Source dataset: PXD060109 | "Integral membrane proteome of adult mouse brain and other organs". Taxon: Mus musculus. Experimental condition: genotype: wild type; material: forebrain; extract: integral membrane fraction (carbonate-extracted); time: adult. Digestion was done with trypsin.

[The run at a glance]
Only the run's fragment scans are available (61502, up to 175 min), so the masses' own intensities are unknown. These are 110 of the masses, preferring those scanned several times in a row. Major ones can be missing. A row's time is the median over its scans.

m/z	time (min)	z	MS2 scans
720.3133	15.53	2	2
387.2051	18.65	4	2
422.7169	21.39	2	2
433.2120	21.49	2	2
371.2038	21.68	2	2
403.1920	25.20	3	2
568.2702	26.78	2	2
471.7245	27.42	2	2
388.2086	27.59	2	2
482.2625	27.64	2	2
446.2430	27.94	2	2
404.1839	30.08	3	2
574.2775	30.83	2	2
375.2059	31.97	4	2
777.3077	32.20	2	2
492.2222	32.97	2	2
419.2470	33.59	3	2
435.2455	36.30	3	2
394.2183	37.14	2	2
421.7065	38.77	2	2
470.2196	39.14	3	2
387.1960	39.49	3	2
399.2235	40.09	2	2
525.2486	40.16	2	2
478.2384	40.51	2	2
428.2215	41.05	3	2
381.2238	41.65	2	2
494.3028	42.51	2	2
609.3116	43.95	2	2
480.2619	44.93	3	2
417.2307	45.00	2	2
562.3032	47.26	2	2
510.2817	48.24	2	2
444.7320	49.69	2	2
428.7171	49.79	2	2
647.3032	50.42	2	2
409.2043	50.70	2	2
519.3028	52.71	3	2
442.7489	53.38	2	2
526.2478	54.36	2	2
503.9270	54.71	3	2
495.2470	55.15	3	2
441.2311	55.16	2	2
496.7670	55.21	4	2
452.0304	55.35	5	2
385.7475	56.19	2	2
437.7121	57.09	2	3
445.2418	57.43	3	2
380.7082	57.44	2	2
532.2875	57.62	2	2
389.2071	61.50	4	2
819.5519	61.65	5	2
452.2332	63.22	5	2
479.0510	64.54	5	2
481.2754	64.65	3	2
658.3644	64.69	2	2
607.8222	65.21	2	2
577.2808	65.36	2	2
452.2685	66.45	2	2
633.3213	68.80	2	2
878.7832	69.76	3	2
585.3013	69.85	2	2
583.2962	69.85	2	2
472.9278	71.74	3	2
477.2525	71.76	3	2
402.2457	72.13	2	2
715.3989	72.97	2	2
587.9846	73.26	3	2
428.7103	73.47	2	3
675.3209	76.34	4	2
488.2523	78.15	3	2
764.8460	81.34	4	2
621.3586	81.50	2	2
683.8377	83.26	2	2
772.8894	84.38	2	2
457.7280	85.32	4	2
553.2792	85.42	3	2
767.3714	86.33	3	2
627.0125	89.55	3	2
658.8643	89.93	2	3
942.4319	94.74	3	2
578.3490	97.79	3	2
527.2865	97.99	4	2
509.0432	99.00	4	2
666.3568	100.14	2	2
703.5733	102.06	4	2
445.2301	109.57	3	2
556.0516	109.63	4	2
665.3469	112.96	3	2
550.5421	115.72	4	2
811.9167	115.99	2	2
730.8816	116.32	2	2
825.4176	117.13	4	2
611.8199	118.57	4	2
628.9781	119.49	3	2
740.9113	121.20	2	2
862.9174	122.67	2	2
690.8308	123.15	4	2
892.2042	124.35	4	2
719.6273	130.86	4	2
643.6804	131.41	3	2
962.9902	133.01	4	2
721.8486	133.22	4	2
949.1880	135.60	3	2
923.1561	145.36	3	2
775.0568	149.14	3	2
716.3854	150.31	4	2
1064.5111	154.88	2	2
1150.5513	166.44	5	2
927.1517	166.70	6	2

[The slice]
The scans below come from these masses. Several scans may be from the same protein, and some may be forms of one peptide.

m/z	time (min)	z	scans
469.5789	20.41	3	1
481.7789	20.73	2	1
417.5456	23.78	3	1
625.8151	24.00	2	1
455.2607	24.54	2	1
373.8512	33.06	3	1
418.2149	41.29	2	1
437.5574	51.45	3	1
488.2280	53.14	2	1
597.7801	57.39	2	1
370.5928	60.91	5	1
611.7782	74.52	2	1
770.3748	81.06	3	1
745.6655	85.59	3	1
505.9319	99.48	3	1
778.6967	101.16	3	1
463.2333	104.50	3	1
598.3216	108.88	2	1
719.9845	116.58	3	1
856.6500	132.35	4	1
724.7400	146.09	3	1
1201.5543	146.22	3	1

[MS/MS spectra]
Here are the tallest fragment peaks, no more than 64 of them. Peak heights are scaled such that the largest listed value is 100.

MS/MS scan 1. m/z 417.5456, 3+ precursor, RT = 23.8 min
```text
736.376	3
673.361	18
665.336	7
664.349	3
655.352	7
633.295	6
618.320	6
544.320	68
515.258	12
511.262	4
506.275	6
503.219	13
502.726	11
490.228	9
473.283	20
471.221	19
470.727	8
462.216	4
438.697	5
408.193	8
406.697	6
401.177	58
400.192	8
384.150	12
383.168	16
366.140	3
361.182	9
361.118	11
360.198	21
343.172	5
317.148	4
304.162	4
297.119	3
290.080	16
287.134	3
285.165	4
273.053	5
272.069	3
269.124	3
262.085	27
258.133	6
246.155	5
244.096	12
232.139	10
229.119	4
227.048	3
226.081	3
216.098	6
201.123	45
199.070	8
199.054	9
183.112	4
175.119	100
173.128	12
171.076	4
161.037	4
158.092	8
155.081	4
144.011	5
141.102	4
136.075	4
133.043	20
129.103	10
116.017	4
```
Assigned peaks:
  175.119 y1
  304.162 y2
  361.182 y3
  515.258 y5
  258.133 y5 2+
  285.165 b2
  511.262 b4
  665.336 b6
  736.376 b7
  158.092 y1-NH3
  287.134 y2-NH3
  343.172 y3-H2O
  400.192 y4-H2O
  401.177 y4-NH3
Proposed peptide: RQPEPGAPGGER (confidence 0.99)

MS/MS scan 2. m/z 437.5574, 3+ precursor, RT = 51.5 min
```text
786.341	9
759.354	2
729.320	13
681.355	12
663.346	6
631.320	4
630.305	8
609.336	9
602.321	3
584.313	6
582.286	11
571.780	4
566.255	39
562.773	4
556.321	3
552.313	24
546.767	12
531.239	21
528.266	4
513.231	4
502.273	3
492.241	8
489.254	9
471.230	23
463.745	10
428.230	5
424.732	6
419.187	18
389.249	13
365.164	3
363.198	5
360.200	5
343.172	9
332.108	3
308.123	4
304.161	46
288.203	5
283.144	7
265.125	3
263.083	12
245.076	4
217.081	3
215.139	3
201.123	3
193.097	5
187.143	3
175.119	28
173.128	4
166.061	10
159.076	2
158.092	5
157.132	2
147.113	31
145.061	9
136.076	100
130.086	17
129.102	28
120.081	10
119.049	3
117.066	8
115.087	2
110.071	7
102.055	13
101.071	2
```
Assigned peaks:
  175.119 y1
  288.203 y2
  389.249 y3
  552.313 y4
  681.355 y5
  531.239 b5
  630.305 b6
  759.354 b7
  158.092 y1-NH3
  663.346 y5-H2O
  513.231 b5-H2O
  332.108 internal SED
  102.055 imm(E)
  136.076 imm(Y)
Proposed peptide: KASEDVEYTLR (confidence 0.99)
Looks chimeric with: SGYFDER [z=2] - b2 145.061, y2 304.161, b3 308.123, y3 419.187, y4 566.255, y5 729.320, y6 786.341

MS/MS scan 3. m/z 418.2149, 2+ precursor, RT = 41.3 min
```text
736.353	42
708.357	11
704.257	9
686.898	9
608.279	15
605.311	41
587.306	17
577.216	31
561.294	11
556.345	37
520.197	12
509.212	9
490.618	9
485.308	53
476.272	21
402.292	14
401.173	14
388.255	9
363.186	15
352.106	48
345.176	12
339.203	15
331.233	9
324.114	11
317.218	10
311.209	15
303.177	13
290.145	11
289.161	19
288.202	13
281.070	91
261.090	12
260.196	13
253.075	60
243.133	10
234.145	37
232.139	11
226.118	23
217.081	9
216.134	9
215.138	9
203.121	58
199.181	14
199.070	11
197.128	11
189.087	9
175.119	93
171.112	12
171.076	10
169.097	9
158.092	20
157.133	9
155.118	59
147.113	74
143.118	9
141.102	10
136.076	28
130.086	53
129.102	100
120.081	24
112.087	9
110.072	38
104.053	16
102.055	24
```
Assigned peaks:
  147.113 y1
  234.145 y2
  363.186 y3
  476.272 y4
  605.311 y5
  736.353 y6
  129.102 y1-H2O
  130.086 y1-NH3
  216.134 y2-H2O
  345.176 y3-H2O
  587.306 y5-H2O
  203.121 a2
  102.055 imm(E)
  104.053 imm(M)
Proposed peptide: VMELESK (confidence 0.99)

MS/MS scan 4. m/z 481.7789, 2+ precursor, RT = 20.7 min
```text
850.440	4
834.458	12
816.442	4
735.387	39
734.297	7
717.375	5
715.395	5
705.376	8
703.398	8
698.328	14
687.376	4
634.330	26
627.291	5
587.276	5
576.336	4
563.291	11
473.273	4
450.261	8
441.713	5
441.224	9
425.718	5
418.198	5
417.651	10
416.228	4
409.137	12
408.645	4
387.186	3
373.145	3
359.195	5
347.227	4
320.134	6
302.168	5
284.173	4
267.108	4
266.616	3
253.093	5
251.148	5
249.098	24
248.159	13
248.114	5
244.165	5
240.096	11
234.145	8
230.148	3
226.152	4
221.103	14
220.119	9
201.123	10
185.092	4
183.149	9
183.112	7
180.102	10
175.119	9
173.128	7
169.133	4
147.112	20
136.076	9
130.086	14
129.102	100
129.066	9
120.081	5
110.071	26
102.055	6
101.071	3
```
Assigned peaks: none made
Proposed peptide: no reliable match

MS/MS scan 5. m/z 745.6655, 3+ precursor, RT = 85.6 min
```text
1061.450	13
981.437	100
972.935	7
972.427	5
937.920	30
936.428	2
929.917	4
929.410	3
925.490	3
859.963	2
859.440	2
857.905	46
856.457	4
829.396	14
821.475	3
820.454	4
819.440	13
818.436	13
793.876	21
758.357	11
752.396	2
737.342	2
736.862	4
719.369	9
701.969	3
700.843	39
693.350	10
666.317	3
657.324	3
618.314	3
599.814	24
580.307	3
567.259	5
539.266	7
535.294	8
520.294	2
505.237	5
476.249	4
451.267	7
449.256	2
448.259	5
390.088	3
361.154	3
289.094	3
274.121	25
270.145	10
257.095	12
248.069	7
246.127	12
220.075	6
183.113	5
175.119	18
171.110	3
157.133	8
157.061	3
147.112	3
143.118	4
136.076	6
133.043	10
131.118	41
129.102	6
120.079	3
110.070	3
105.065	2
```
Assigned peaks:
  175.119 y1
  451.267 y3
  580.307 y4
  856.457 y6
  535.294 y8 2+
  599.814 y9 2+
  657.324 y10 2+
  700.843 y11 2+
  758.357 y12 2+
  793.876 y13 2+
  829.396 y14 2+
  857.905 y15 2+
  937.920 y16 2+
  981.437 y17 2+
  1061.450 y18 2+
  274.121 b2
  361.154 b3
  929.410 y16-NH3 2+
  972.427 y17-H2O 2+
  246.127 a2
  220.075 internal C[+57.0215]S-CO
  248.069 internal C[+57.0215]S
  133.043 imm(C(cam))
  136.076 imm(Y)
  929.917 y16-NH3 2+ M+1
  972.935 y17-H2O 2+ M+1
Proposed peptide: LC[+57.0215]SC[+57.0215]GAADSDEGRYIEYIR (confidence 0.99)

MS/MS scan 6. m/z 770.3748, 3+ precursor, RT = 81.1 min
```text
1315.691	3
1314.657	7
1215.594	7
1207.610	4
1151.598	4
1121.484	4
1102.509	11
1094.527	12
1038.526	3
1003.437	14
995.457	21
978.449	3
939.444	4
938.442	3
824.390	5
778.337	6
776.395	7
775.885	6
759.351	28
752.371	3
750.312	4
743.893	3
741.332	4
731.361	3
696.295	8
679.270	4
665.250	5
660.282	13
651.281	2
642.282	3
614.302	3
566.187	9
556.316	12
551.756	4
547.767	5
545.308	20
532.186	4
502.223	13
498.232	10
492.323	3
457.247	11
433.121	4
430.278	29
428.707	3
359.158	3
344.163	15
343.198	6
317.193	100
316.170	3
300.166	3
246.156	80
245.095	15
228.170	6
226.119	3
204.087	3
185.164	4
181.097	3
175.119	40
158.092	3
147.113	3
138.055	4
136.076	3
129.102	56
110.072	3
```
Assigned peaks:
  175.119 y1
  246.156 y2
  317.193 y3
  430.278 y4
  545.308 y5
  696.295 y6
  824.390 y7
  938.442 y8
  995.457 y9
  498.232 y9 2+
  1094.527 y10
  547.767 y10 2+
  1207.610 y11
  775.885 y14 2+
  228.170 b2
  343.198 b3
  660.282 b6
  759.351 b7
  428.707 b8 2+
  1003.437 b9
  502.223 b9 2+
  1102.509 b10
  551.756 b10 2+
  1215.594 b11
  1314.657 b12
  158.092 y1-NH3
  300.166 y3-NH3
  679.270 y6-NH3
  741.332 b7-H2O
  939.444 b9-CH4SO
  1151.598 b11-CH4SO
  731.361 a7
  245.095 internal PM[+15.9949]
  344.163 internal VPM[+15.9949]
  433.121 internal DSDD
  457.247 internal PM[+15.9949]VL
  556.316 internal PM[+15.9949]VLV
Proposed peptide: VKDSDDVPM[+15.9949]VLVGNKC[+47.9847]DLAAR (confidence 0.80) / VKDSDDVP[+15.9949]MVLVGNKC[+47.9847]DLAAR (confidence 0.05)

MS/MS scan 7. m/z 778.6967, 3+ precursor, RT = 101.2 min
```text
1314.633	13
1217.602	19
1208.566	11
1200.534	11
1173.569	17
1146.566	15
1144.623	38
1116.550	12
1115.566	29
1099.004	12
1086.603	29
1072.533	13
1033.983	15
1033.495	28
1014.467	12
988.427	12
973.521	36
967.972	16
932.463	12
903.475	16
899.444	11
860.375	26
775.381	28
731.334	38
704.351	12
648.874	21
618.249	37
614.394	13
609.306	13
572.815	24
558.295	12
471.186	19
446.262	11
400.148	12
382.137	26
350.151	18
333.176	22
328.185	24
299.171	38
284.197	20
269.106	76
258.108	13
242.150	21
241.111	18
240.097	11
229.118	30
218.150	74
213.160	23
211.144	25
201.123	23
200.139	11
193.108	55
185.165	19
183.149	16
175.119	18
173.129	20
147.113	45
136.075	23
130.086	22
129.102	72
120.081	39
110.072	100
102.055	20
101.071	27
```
Assigned peaks:
  147.113 y1
  218.150 y2
  333.176 y3
  446.262 y4
  704.351 y6
  775.381 y7
  903.475 y8
  1146.566 y10
  1217.602 y11
  609.306 y11 2+
  932.463 y16 2+
  967.972 y17 2+
  1033.495 y18 2+
  1099.004 y19 2+
  269.106 b2
  400.148 b3
  471.186 b4
  618.249 b5
  731.334 b6
  860.375 b7
  988.427 b8
  129.102 y1-H2O
  130.086 y1-NH3
  200.139 y2-H2O
  201.123 y2-NH3
  382.137 b3-H2O
  241.111 a2
  229.118 internal ID
  240.097 internal EQ-H2O
  258.108 internal EQ
  350.151 internal MAF
  101.071 imm(Q)
  102.055 imm(E)
  110.072 imm(H)
  120.081 imm(F)
Proposed peptide: HMMAFIEQEANEKAEEIDAK (confidence 0.99)

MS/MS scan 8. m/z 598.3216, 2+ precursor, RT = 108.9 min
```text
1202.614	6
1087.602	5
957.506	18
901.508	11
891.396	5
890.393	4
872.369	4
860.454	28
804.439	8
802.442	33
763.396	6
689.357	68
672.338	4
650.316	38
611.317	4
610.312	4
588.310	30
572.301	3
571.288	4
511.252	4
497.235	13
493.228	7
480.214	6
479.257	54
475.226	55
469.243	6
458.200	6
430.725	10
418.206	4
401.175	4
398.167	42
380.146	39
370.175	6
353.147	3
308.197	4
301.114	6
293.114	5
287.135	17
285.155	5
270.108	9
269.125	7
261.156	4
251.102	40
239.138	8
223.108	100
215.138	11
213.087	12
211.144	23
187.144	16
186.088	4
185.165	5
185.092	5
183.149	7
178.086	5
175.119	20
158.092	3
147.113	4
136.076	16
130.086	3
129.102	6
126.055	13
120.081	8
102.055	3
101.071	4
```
Assigned peaks: none made
Proposed peptide: no peptide assigned

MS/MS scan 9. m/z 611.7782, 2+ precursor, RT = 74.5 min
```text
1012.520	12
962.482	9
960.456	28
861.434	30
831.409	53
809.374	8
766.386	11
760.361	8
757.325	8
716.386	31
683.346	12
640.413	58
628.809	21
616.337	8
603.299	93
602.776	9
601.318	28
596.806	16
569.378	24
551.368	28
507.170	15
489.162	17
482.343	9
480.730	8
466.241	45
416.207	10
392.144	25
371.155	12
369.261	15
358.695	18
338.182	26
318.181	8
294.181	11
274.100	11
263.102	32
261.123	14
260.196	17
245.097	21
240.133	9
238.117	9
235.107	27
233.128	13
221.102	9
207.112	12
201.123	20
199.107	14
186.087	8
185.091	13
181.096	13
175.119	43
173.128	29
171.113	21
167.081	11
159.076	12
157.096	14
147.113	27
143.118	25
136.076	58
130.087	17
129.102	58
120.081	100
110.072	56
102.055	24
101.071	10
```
Assigned peaks:
  175.119 y1
  338.182 y2
  466.241 y3
  603.299 y4
  716.386 y5
  358.695 y5 2+
  831.409 y6
  416.207 y6 2+
  960.456 y7
  480.730 y7 2+
  263.102 b2
  392.144 b3
  507.170 b4
  489.162 b4-H2O
  235.107 a2
  602.776 prec-H2O 2+
  101.071 imm(Q)
  102.055 imm(E)
  110.072 imm(H)
  120.081 imm(F)
  136.076 imm(Y)
Proposed peptide: [+27.9949]-SFEDIHQYR (confidence 0.80) / S[+27.9949]FEDIHQYR (confidence 0.10)

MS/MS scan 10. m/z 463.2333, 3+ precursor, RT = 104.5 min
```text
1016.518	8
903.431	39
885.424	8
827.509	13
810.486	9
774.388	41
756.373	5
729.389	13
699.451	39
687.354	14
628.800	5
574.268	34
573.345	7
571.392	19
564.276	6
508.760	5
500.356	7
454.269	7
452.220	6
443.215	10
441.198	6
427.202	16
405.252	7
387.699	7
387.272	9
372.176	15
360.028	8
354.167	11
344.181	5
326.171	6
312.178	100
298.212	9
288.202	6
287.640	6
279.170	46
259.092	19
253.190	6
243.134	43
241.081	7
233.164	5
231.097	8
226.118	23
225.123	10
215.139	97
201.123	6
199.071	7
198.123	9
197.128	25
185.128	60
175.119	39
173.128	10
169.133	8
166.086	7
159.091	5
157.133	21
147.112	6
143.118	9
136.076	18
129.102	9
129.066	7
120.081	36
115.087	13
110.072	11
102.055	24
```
Assigned peaks:
  175.119 y1
  312.178 y2
  427.202 y3
  574.268 y4
  287.640 y4 2+
  687.354 y5
  344.181 y5 2+
  774.388 y6
  387.699 y6 2+
  903.431 y7
  452.220 y7 2+
  1016.518 y8
  508.760 y8 2+
  243.134 b2
  372.176 b3
  756.373 y6-H2O
  885.424 y7-H2O
  443.215 y7-H2O 2+
  564.276 y9-H2O 2+
  628.800 y10-H2O 2+
  225.123 b2-H2O
  354.167 b3-H2O
  215.139 a2
  173.128 internal SL-CO
  201.123 internal SL
  231.097 internal EE-CO
  241.081 internal EE-H2O
  259.092 internal EE
  102.055 imm(E)
  110.072 imm(H)
  120.081 imm(F)
Proposed peptide: LEEIESLFDHR (confidence 0.99)

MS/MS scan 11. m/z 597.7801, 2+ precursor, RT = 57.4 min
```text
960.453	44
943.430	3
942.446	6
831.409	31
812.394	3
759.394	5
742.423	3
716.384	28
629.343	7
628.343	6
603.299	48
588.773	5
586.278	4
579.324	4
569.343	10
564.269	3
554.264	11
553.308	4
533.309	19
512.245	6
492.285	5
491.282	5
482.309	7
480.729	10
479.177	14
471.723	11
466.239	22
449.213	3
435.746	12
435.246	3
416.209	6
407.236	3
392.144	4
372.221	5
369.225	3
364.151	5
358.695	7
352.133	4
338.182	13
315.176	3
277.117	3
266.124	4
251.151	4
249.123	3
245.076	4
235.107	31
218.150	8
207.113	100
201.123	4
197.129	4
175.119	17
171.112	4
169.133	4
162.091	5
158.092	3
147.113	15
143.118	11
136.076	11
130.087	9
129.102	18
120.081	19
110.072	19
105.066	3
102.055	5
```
Assigned peaks:
  175.119 y1
  338.182 y2
  466.239 y3
  603.299 y4
  716.384 y5
  358.695 y5 2+
  831.409 y6
  416.209 y6 2+
  960.453 y7
  480.729 y7 2+
  554.264 y8 2+
  235.107 b2
  364.151 b3
  479.177 b4
  158.092 y1-NH3
  449.213 y3-NH3
  586.278 y4-NH3
  942.446 y7-H2O
  943.430 y7-NH3
  471.723 y7-H2O 2+
  207.113 a2
  588.773 prec-H2O 2+
  245.076 internal ED
  249.123 internal FE-CO
  251.151 internal IH
  266.124 internal HQ
  277.117 internal FE
  392.144 internal FED
  102.055 imm(E)
  110.072 imm(H)
  120.081 imm(F)
  136.076 imm(Y)
Proposed peptide: SFEDIHQYR (confidence 0.99)

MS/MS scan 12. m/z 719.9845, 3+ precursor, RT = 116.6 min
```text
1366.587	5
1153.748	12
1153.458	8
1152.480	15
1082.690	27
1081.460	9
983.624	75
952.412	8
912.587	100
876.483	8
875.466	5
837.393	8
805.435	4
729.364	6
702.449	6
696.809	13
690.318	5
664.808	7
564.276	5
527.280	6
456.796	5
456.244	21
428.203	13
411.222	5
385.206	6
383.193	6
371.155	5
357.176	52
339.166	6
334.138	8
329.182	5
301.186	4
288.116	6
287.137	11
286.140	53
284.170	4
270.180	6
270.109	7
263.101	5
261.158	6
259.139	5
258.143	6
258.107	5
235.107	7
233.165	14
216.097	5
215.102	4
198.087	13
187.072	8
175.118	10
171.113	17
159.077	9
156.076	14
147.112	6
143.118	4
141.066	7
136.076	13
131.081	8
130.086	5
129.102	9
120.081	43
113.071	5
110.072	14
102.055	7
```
Assigned peaks:
  147.112 y1
  284.170 y2
  690.318 y5
  837.393 y6
  952.412 y7
  1081.460 y8
  1152.480 y9
  1366.587 y11
  159.077 b2
  216.097 b3
  287.137 b4
  129.102 y1-H2O
  130.086 y1-NH3
  141.066 b2-H2O
  198.087 b3-H2O
  131.081 a2
  259.139 a4
  270.109 internal TAD-H2O
  286.140 internal ADV
  288.116 internal TAD
  334.138 internal ADF
  357.176 internal ADVA
  102.055 imm(E)
  110.072 imm(H)
  120.081 imm(F)
  136.076 imm(Y)
Proposed peptide: GTGATADFADVAEDFENYHK (confidence 0.99)

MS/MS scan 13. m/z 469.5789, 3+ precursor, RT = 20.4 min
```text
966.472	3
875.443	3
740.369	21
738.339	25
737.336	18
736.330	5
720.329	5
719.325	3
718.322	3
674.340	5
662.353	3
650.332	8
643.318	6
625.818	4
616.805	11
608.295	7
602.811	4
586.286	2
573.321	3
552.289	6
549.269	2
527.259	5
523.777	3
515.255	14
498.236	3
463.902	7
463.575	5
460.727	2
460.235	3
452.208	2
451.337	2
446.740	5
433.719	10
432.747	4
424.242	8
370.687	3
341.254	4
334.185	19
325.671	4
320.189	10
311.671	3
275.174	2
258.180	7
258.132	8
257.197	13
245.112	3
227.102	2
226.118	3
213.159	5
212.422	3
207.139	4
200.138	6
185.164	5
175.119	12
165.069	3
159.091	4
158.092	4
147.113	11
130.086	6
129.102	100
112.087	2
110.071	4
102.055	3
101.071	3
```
Compared with scan 1, this peptide measures about 156.10 Da heavier. Recurring here: that scan's y1, y5 and y5 2+.
Assigned peaks:
  175.119 y1
  515.255 y5
  258.132 y5 2+
  643.318 y7
  740.369 y8
  370.687 y8 2+
  966.472 y10
  625.818 y12 2+
  334.185 b5 2+
  446.740 b8 2+
  523.777 b10 2+
  552.289 b11 2+
  616.805 b12 2+
  158.092 y1-NH3
  498.236 y5-NH3
  424.242 b3-NH3
  650.332 b5-NH3
  325.671 b5-NH3 2+
  875.443 b8-NH3
  608.295 b12-NH3 2+
  463.575 prec-H2O 3+
  463.902 prec-NH3 3+
  226.118 internal PGA
  549.269 internal PEPGAP
  101.071 imm(Q)
  102.055 imm(E)
  112.087 imm(R-NH3)
Proposed peptide: RRQPEPGAPGGER (confidence 0.99)

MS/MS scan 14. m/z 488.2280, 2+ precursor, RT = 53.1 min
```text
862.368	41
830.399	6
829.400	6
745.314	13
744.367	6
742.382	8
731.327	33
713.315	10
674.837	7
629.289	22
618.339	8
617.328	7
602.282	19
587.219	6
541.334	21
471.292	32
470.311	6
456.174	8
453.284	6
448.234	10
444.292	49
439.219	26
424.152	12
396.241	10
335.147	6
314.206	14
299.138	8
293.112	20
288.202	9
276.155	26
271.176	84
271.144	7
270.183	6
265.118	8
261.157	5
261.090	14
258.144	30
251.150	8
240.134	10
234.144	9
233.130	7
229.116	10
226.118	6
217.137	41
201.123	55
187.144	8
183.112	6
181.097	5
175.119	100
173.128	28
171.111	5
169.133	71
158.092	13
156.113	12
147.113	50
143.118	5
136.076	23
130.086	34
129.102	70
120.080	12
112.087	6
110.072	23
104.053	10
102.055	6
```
Assigned peaks:
  147.113 y1
  276.155 y2
  439.219 y3
  602.282 y4
  731.327 y5
  862.368 y6
  129.102 y1-H2O
  130.086 y1-NH3
  258.144 y2-H2O
  713.315 y5-H2O
  217.137 a2
  424.152 internal MEY
  456.174 internal EYY
  587.219 internal MEYY
  102.055 imm(E)
  104.053 imm(M)
  136.076 imm(Y)
Proposed peptide: IMEYYEK (confidence 0.99)

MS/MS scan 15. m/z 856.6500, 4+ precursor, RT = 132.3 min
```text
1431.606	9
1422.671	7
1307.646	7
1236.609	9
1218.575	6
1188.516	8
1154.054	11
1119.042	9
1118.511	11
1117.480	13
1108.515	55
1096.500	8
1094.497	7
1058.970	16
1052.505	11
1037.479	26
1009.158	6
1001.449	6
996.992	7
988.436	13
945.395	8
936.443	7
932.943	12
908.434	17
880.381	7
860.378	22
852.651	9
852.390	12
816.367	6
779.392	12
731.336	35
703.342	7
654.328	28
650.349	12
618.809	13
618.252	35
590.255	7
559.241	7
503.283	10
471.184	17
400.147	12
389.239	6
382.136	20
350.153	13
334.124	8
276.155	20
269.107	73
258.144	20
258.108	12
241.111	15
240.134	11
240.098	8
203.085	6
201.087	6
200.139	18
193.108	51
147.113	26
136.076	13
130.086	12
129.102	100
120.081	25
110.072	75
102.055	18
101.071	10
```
Against scan 7, this peptide measures about 1089.50 Da heavier. The peaks in common include scan 7's b2, b3, b4, b5, b6, b7, b8 and y1. Shifted by that mass, divided by the ion's charge: that scan's y2 to 1307.646 (y11 here), y3 to 1422.671 (y12 here), y11 2+ to 1154.054 (y20 2+ here).
Assigned peaks:
  147.113 y1
  276.155 y2
  389.239 y3
  503.283 y4
  650.349 y5
  779.392 y6
  908.434 y7
  1037.479 y8
  1108.515 y9
  1236.609 y10
  618.809 y10 2+
  1307.646 y11
  654.328 y11 2+
  1422.671 y12
  932.943 y16 2+
  996.992 y17 2+
  1154.054 y20 2+
  1218.575 y21 2+
  269.107 b2
  400.147 b3
  471.184 b4
  618.252 b5
  731.336 b6
  860.378 b7
  988.436 b8
  1117.480 b9
  559.241 b9 2+
  1188.516 b10
  1431.606 b12
  1001.449 b17 2+
  1058.970 b18 2+
  1094.497 b19 2+
  129.102 y1-H2O
  130.086 y1-NH3
  258.144 y2-H2O
  382.136 b3-H2O
  241.111 a2
  590.255 a5
  703.342 a6
  852.390 prec-NH3 4+
  200.139 internal KA
  201.087 internal EA
  203.085 internal MA
  240.098 internal EQ-H2O
  258.108 internal EQ
  334.124 internal MMA
  350.153 internal MAF
  101.071 imm(Q)
  102.055 imm(E)
  110.072 imm(H)
  120.081 imm(F)
Proposed peptide: HMMAFIEQEANEKAEEIDAKAEEEFNIEK (confidence 0.99)

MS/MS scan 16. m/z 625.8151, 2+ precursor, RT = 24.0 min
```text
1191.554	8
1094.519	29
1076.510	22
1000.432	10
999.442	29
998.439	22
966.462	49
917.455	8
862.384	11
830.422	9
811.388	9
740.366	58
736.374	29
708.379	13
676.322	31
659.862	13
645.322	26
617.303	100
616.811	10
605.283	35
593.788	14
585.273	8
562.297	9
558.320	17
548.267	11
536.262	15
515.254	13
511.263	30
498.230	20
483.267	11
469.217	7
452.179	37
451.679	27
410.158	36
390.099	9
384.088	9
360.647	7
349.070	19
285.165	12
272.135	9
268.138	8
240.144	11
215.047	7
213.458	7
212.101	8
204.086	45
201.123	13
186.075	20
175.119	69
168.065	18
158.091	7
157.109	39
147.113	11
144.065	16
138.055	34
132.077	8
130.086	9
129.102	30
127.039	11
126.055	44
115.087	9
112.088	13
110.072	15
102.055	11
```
Same neutral mass as scan 1, at another charge and at about the same time. The peaks in common include that scan's b2, b4, b7, y1 and y5.
Assigned peaks:
  175.119 y1
  515.254 y5
  740.366 y8
  966.462 y10
  1094.519 y11
  285.165 b2
  511.263 b4
  736.374 b7
  1076.510 b11
  157.109 y1-H2O
  158.091 y1-NH3
  498.230 y5-NH3
  268.138 b2-NH3
  483.267 a4
  708.379 a7
  616.811 prec-H2O 2+
  617.303 prec-NH3 2+
  212.101 internal PGG
  102.055 imm(E)
  112.088 imm(R-NH3)
Proposed peptide: RQPEPGAPGGER (confidence 0.90)

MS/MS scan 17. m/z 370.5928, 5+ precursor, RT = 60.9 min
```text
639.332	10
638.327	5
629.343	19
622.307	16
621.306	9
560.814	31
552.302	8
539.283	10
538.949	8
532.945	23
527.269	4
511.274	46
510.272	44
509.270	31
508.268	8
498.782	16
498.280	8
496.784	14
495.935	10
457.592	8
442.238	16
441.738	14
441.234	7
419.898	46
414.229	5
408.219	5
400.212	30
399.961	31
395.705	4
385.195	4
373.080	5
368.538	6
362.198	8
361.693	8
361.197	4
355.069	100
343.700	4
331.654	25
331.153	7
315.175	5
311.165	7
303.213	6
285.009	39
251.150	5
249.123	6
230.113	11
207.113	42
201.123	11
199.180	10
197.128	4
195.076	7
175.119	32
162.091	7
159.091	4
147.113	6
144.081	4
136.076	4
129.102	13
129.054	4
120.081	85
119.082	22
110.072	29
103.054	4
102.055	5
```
Assigned peaks:
  175.119 y1
  303.213 y2
  496.784 y7 2+
  560.814 y8 2+
  629.343 y9 2+
  419.898 y9 3+
  457.592 y10 3+
  495.935 y11 3+
  538.949 y12 3+
  552.302 y8-NH3 2+
  207.113 a2
  102.055 imm(E)
  110.072 imm(H)
  120.081 imm(F)
  136.076 imm(Y)
  539.283 y12 3+ M+1
Proposed peptide: SFEDIHQYREQIKR (confidence 0.99)

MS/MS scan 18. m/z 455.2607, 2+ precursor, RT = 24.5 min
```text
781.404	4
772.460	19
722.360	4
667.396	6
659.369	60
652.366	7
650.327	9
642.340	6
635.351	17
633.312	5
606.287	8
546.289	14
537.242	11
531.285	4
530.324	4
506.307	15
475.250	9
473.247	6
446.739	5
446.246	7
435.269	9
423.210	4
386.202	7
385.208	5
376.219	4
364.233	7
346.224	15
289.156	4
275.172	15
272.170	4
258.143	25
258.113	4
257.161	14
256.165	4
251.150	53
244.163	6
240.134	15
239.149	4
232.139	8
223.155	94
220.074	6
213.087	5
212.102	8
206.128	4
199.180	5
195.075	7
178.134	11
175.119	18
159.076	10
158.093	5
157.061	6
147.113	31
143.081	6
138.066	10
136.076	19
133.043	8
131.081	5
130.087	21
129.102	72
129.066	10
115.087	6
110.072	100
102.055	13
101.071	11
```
Assigned peaks:
  147.113 y1
  275.172 y2
  475.250 y4
  546.289 y5
  659.369 y6
  772.460 y7
  251.150 b2
  364.233 b3
  435.269 b4
  506.307 b5
  635.351 b6
  129.102 y1-H2O
  130.087 y1-NH3
  257.161 y2-H2O
  258.143 y2-NH3
  386.202 y3-H2O
  642.340 y6-NH3
  346.224 b3-H2O
  223.155 a2
  115.087 internal AA-CO
  143.081 internal AA
  256.165 internal LAA
  385.208 internal LAAE
  101.071 imm(Q)
  102.055 imm(E)
  110.072 imm(H)
Proposed peptide: HILAAEQK (confidence 0.99)

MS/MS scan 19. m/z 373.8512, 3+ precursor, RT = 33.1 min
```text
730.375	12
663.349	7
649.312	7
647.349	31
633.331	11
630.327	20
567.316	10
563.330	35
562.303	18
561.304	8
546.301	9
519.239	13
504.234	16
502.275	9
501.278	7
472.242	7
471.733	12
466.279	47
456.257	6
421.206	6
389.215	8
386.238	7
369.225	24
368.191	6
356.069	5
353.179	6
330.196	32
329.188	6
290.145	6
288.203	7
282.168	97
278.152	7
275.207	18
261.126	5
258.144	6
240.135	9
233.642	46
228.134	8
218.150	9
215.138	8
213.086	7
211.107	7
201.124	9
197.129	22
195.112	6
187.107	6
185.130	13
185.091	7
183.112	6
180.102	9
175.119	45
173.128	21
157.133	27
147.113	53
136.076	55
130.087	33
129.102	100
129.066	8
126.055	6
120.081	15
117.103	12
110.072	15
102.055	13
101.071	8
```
Assigned peaks:
  147.113 y1
  275.207 y2
  567.316 y4
  730.375 y5
  261.126 b2
  129.102 y1-H2O
  130.087 y1-NH3
  386.238 y3-H2O
  421.206 y6-H2O 2+
  197.129 b2-CH4SO
  102.055 imm(E)
  136.076 imm(Y)
Proposed peptide: IM[+15.9949]EYYEKK (confidence 0.99)

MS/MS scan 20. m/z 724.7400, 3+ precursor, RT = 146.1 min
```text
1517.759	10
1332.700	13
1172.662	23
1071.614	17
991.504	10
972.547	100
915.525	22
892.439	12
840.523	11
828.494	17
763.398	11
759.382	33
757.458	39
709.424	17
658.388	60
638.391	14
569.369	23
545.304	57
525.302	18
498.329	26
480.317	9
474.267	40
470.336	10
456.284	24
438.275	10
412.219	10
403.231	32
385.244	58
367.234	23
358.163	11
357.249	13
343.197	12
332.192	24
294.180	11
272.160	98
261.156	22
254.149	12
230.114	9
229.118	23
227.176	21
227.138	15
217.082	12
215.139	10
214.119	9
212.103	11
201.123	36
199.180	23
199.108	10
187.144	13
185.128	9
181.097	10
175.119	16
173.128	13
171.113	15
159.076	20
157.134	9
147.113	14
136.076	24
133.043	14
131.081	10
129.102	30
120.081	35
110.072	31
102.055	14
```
Assigned peaks:
  147.113 y1
  261.156 y2
  131.081 y2 2+
  332.192 y3
  403.231 y4
  474.267 y5
  545.304 y6
  658.388 y7
  757.458 y8
  828.494 y9
  915.525 y10
  972.547 y11
  1071.614 y12
  1172.662 y13
  1332.700 y14
  159.076 b2
  272.160 b3
  385.244 b4
  498.329 b5
  569.369 b6
  840.523 b9
  129.102 y1-H2O
  254.149 b3-H2O
  367.234 b4-H2O
  480.317 b5-H2O
  638.391 b7-H2O
  709.424 b8-H2O
  357.249 a4
  470.336 a5
  157.134 internal AI-CO
  171.113 internal AV
  173.128 internal TV-CO
  185.128 internal AI
  199.180 internal IL-CO
  201.123 internal TV
  212.103 internal ASA-H2O
  214.119 internal AAA
  227.176 internal IL
  230.114 internal ASA
  343.197 internal LASA
  133.043 imm(C(cam))
Proposed peptide: SAILLASALC[+57.0215]TVGSAVLAAAANK (confidence 0.99)

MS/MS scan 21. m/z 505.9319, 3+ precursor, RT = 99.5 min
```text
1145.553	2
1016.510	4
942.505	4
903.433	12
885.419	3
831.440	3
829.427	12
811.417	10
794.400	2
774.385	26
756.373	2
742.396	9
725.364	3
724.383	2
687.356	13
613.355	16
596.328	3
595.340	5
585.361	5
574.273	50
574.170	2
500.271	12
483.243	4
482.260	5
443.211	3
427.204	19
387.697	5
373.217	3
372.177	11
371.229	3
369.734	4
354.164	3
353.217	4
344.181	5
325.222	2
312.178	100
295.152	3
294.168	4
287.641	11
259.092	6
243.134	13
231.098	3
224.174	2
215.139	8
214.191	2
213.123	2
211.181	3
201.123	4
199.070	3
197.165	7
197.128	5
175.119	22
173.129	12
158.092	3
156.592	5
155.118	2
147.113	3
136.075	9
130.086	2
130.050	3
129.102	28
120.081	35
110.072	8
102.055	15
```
Against scan 10, this peptide measures about 128.10 Da heavier. Recurring here: scan 10's y4, y4 2+, y5, y5 2+, y6, y6 2+, y7 and y8. Moved by the same mass: that scan's b2 to 371.229 (b3 here), b3 to 500.271 (b4 here).
Assigned peaks:
  175.119 y1
  312.178 y2
  156.592 y2 2+
  427.204 y3
  574.273 y4
  287.641 y4 2+
  687.356 y5
  344.181 y5 2+
  774.385 y6
  387.697 y6 2+
  903.433 y7
  1016.510 y8
  1145.553 y9
  371.229 b3
  500.271 b4
  613.355 b5
  742.396 b6
  829.427 b7
  942.505 b8
  158.092 y1-NH3
  294.168 y2-H2O
  295.152 y2-NH3
  756.373 y6-H2O
  885.419 y7-H2O
  443.211 y7-H2O 2+
  224.174 b2-H2O
  353.217 b3-H2O
  482.260 b4-H2O
  483.243 b4-NH3
  595.340 b5-H2O
  596.328 b5-NH3
  724.383 b6-H2O
  725.364 b6-NH3
  811.417 b7-H2O
  214.191 a2
  585.361 a5
  173.129 internal SL-CO
  201.123 internal SL
  215.139 internal LE-CO
  231.098 internal EE-CO
  243.134 internal LE
  259.092 internal EE
  354.164 internal LEE-H2O
  372.177 internal LEE
  102.055 imm(E)
  110.072 imm(H)
  120.081 imm(F)
Proposed peptide: KLEEIESLFDHR (confidence 0.99)

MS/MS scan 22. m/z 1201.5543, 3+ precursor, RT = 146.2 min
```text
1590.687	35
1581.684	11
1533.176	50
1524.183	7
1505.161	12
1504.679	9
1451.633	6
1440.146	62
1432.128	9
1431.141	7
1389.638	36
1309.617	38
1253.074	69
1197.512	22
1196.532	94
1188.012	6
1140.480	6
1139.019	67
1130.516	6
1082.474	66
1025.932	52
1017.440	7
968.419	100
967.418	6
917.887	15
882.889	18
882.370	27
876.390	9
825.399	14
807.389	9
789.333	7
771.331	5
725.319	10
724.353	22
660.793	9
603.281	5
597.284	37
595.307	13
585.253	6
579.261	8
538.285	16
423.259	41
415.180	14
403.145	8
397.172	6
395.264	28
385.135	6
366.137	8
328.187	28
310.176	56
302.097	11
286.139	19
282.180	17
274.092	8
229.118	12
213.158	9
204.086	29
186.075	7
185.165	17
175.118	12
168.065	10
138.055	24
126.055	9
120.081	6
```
Assigned peaks:
  175.118 y1
  597.284 y4
  579.261 y9 2+
  660.793 y10 2+
  725.319 y11 2+
  882.370 y14 2+
  917.887 y15 2+
  968.419 y16 2+
  1025.932 y17 2+
  1082.474 y18 2+
  1139.019 y19 2+
  1196.532 y20 2+
  1253.074 y21 2+
  1309.617 y22 2+
  1389.638 y23 2+
  1440.146 y24 2+
  1504.679 y25 2+
  1533.176 y26 2+
  1590.687 y27 2+
  310.176 b3
  423.259 b4
  538.285 b5
  595.307 b6
  724.353 b7
  825.399 b8
  1140.480 y9-NH3
  1130.516 y19-NH3 2+
  1188.012 y20-NH3 2+
  1431.141 y24-H2O 2+
  1524.183 y26-H2O 2+
  1581.684 y27-H2O 2+
  807.389 b8-H2O
  967.418 b9-H2O
  282.180 a3
  395.264 a4
  185.165 internal VI-CO
  213.158 internal VI
  229.118 internal ID
  286.139 internal IDG
  302.097 internal DGE
  328.187 internal VID
  403.145 internal DGET
  415.180 internal IDGE
Proposed peptide: [-17.0265]-QVVIDGETC[+57.0215]LLDILDTAGQEEYSAMRDQYMR (confidence 0.99)

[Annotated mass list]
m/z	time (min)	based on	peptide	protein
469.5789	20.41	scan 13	RRQPEPGAPGGER	Slc2a13
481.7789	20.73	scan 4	unknown	-
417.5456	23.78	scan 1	RQPEPGAPGGER	Slc2a13
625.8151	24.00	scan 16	RQPEPGAPGGER	Slc2a13
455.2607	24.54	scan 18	HILAAEQK	Exoc5
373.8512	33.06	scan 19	IM[+15.9949]EYYEKK	Atp6v1e1
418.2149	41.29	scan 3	VMELESK	Pafah1b1
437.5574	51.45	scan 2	KASEDVEYTLR	Slc2a13
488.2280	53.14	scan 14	IMEYYEK	Atp6v1e1
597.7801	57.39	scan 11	SFEDIHQYR	Hras
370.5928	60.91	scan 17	SFEDIHQYREQIKR	Hras
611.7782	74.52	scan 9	[+27.9949]-SFEDIHQYR (site uncertain)	Hras
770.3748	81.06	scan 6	VKDSDDVPM[+15.9949]VLVGNKC[+47.9847]DLAAR (site uncertain)	Hras
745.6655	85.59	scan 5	LC[+57.0215]SC[+57.0215]GAADSDEGRYIEYIR	Slc2a13
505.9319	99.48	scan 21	KLEEIESLFDHR	Slc2a13
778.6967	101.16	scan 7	HMMAFIEQEANEKAEEIDAK	Atp6v1e1 (or a close relative)
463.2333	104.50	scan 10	LEEIESLFDHR	Slc2a13
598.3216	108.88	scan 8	unknown	-
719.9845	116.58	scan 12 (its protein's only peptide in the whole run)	GTGATADFADVAEDFENYHK	Neto1 (rests on one peptide)
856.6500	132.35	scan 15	HMMAFIEQEANEKAEEIDAKAEEEFNIEK	Atp6v1e1 (or a close relative)
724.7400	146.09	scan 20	SAILLASALC[+57.0215]TVGSAVLAAAANK	Slc2a13
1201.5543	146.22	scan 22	[-17.0265]-QVVIDGETC[+57.0215]LLDILDTAGQEEYSAMRDQYMR	Hras (or a close relative)

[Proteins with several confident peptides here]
- Scans 1, 2, 5, 10, 13, 16, 20 and 21: 7 peptides of Proton myo-inositol cotransporter (Slc2a13, Q3UHK1). These scans cover residues 4-14, 25-37, 138-160 and 590-620 of its 637 residues.
- Scans 6, 9, 11, 17 and 22: 4 peptides of GTPase HRas (Hras, Q61411). These scans cover residues 43-73 and 89-123 of its 189 residues. 1 of the peptides could also come from a close relative.
- Scans 7, 14, 15 and 19: 4 peptides of V-type proton ATPase subunit E 1 (Atp6v1e1, P50518). These scans cover residues 14-42 and 53-60 of its 226 residues. 2 of the peptides could also come from a close relative.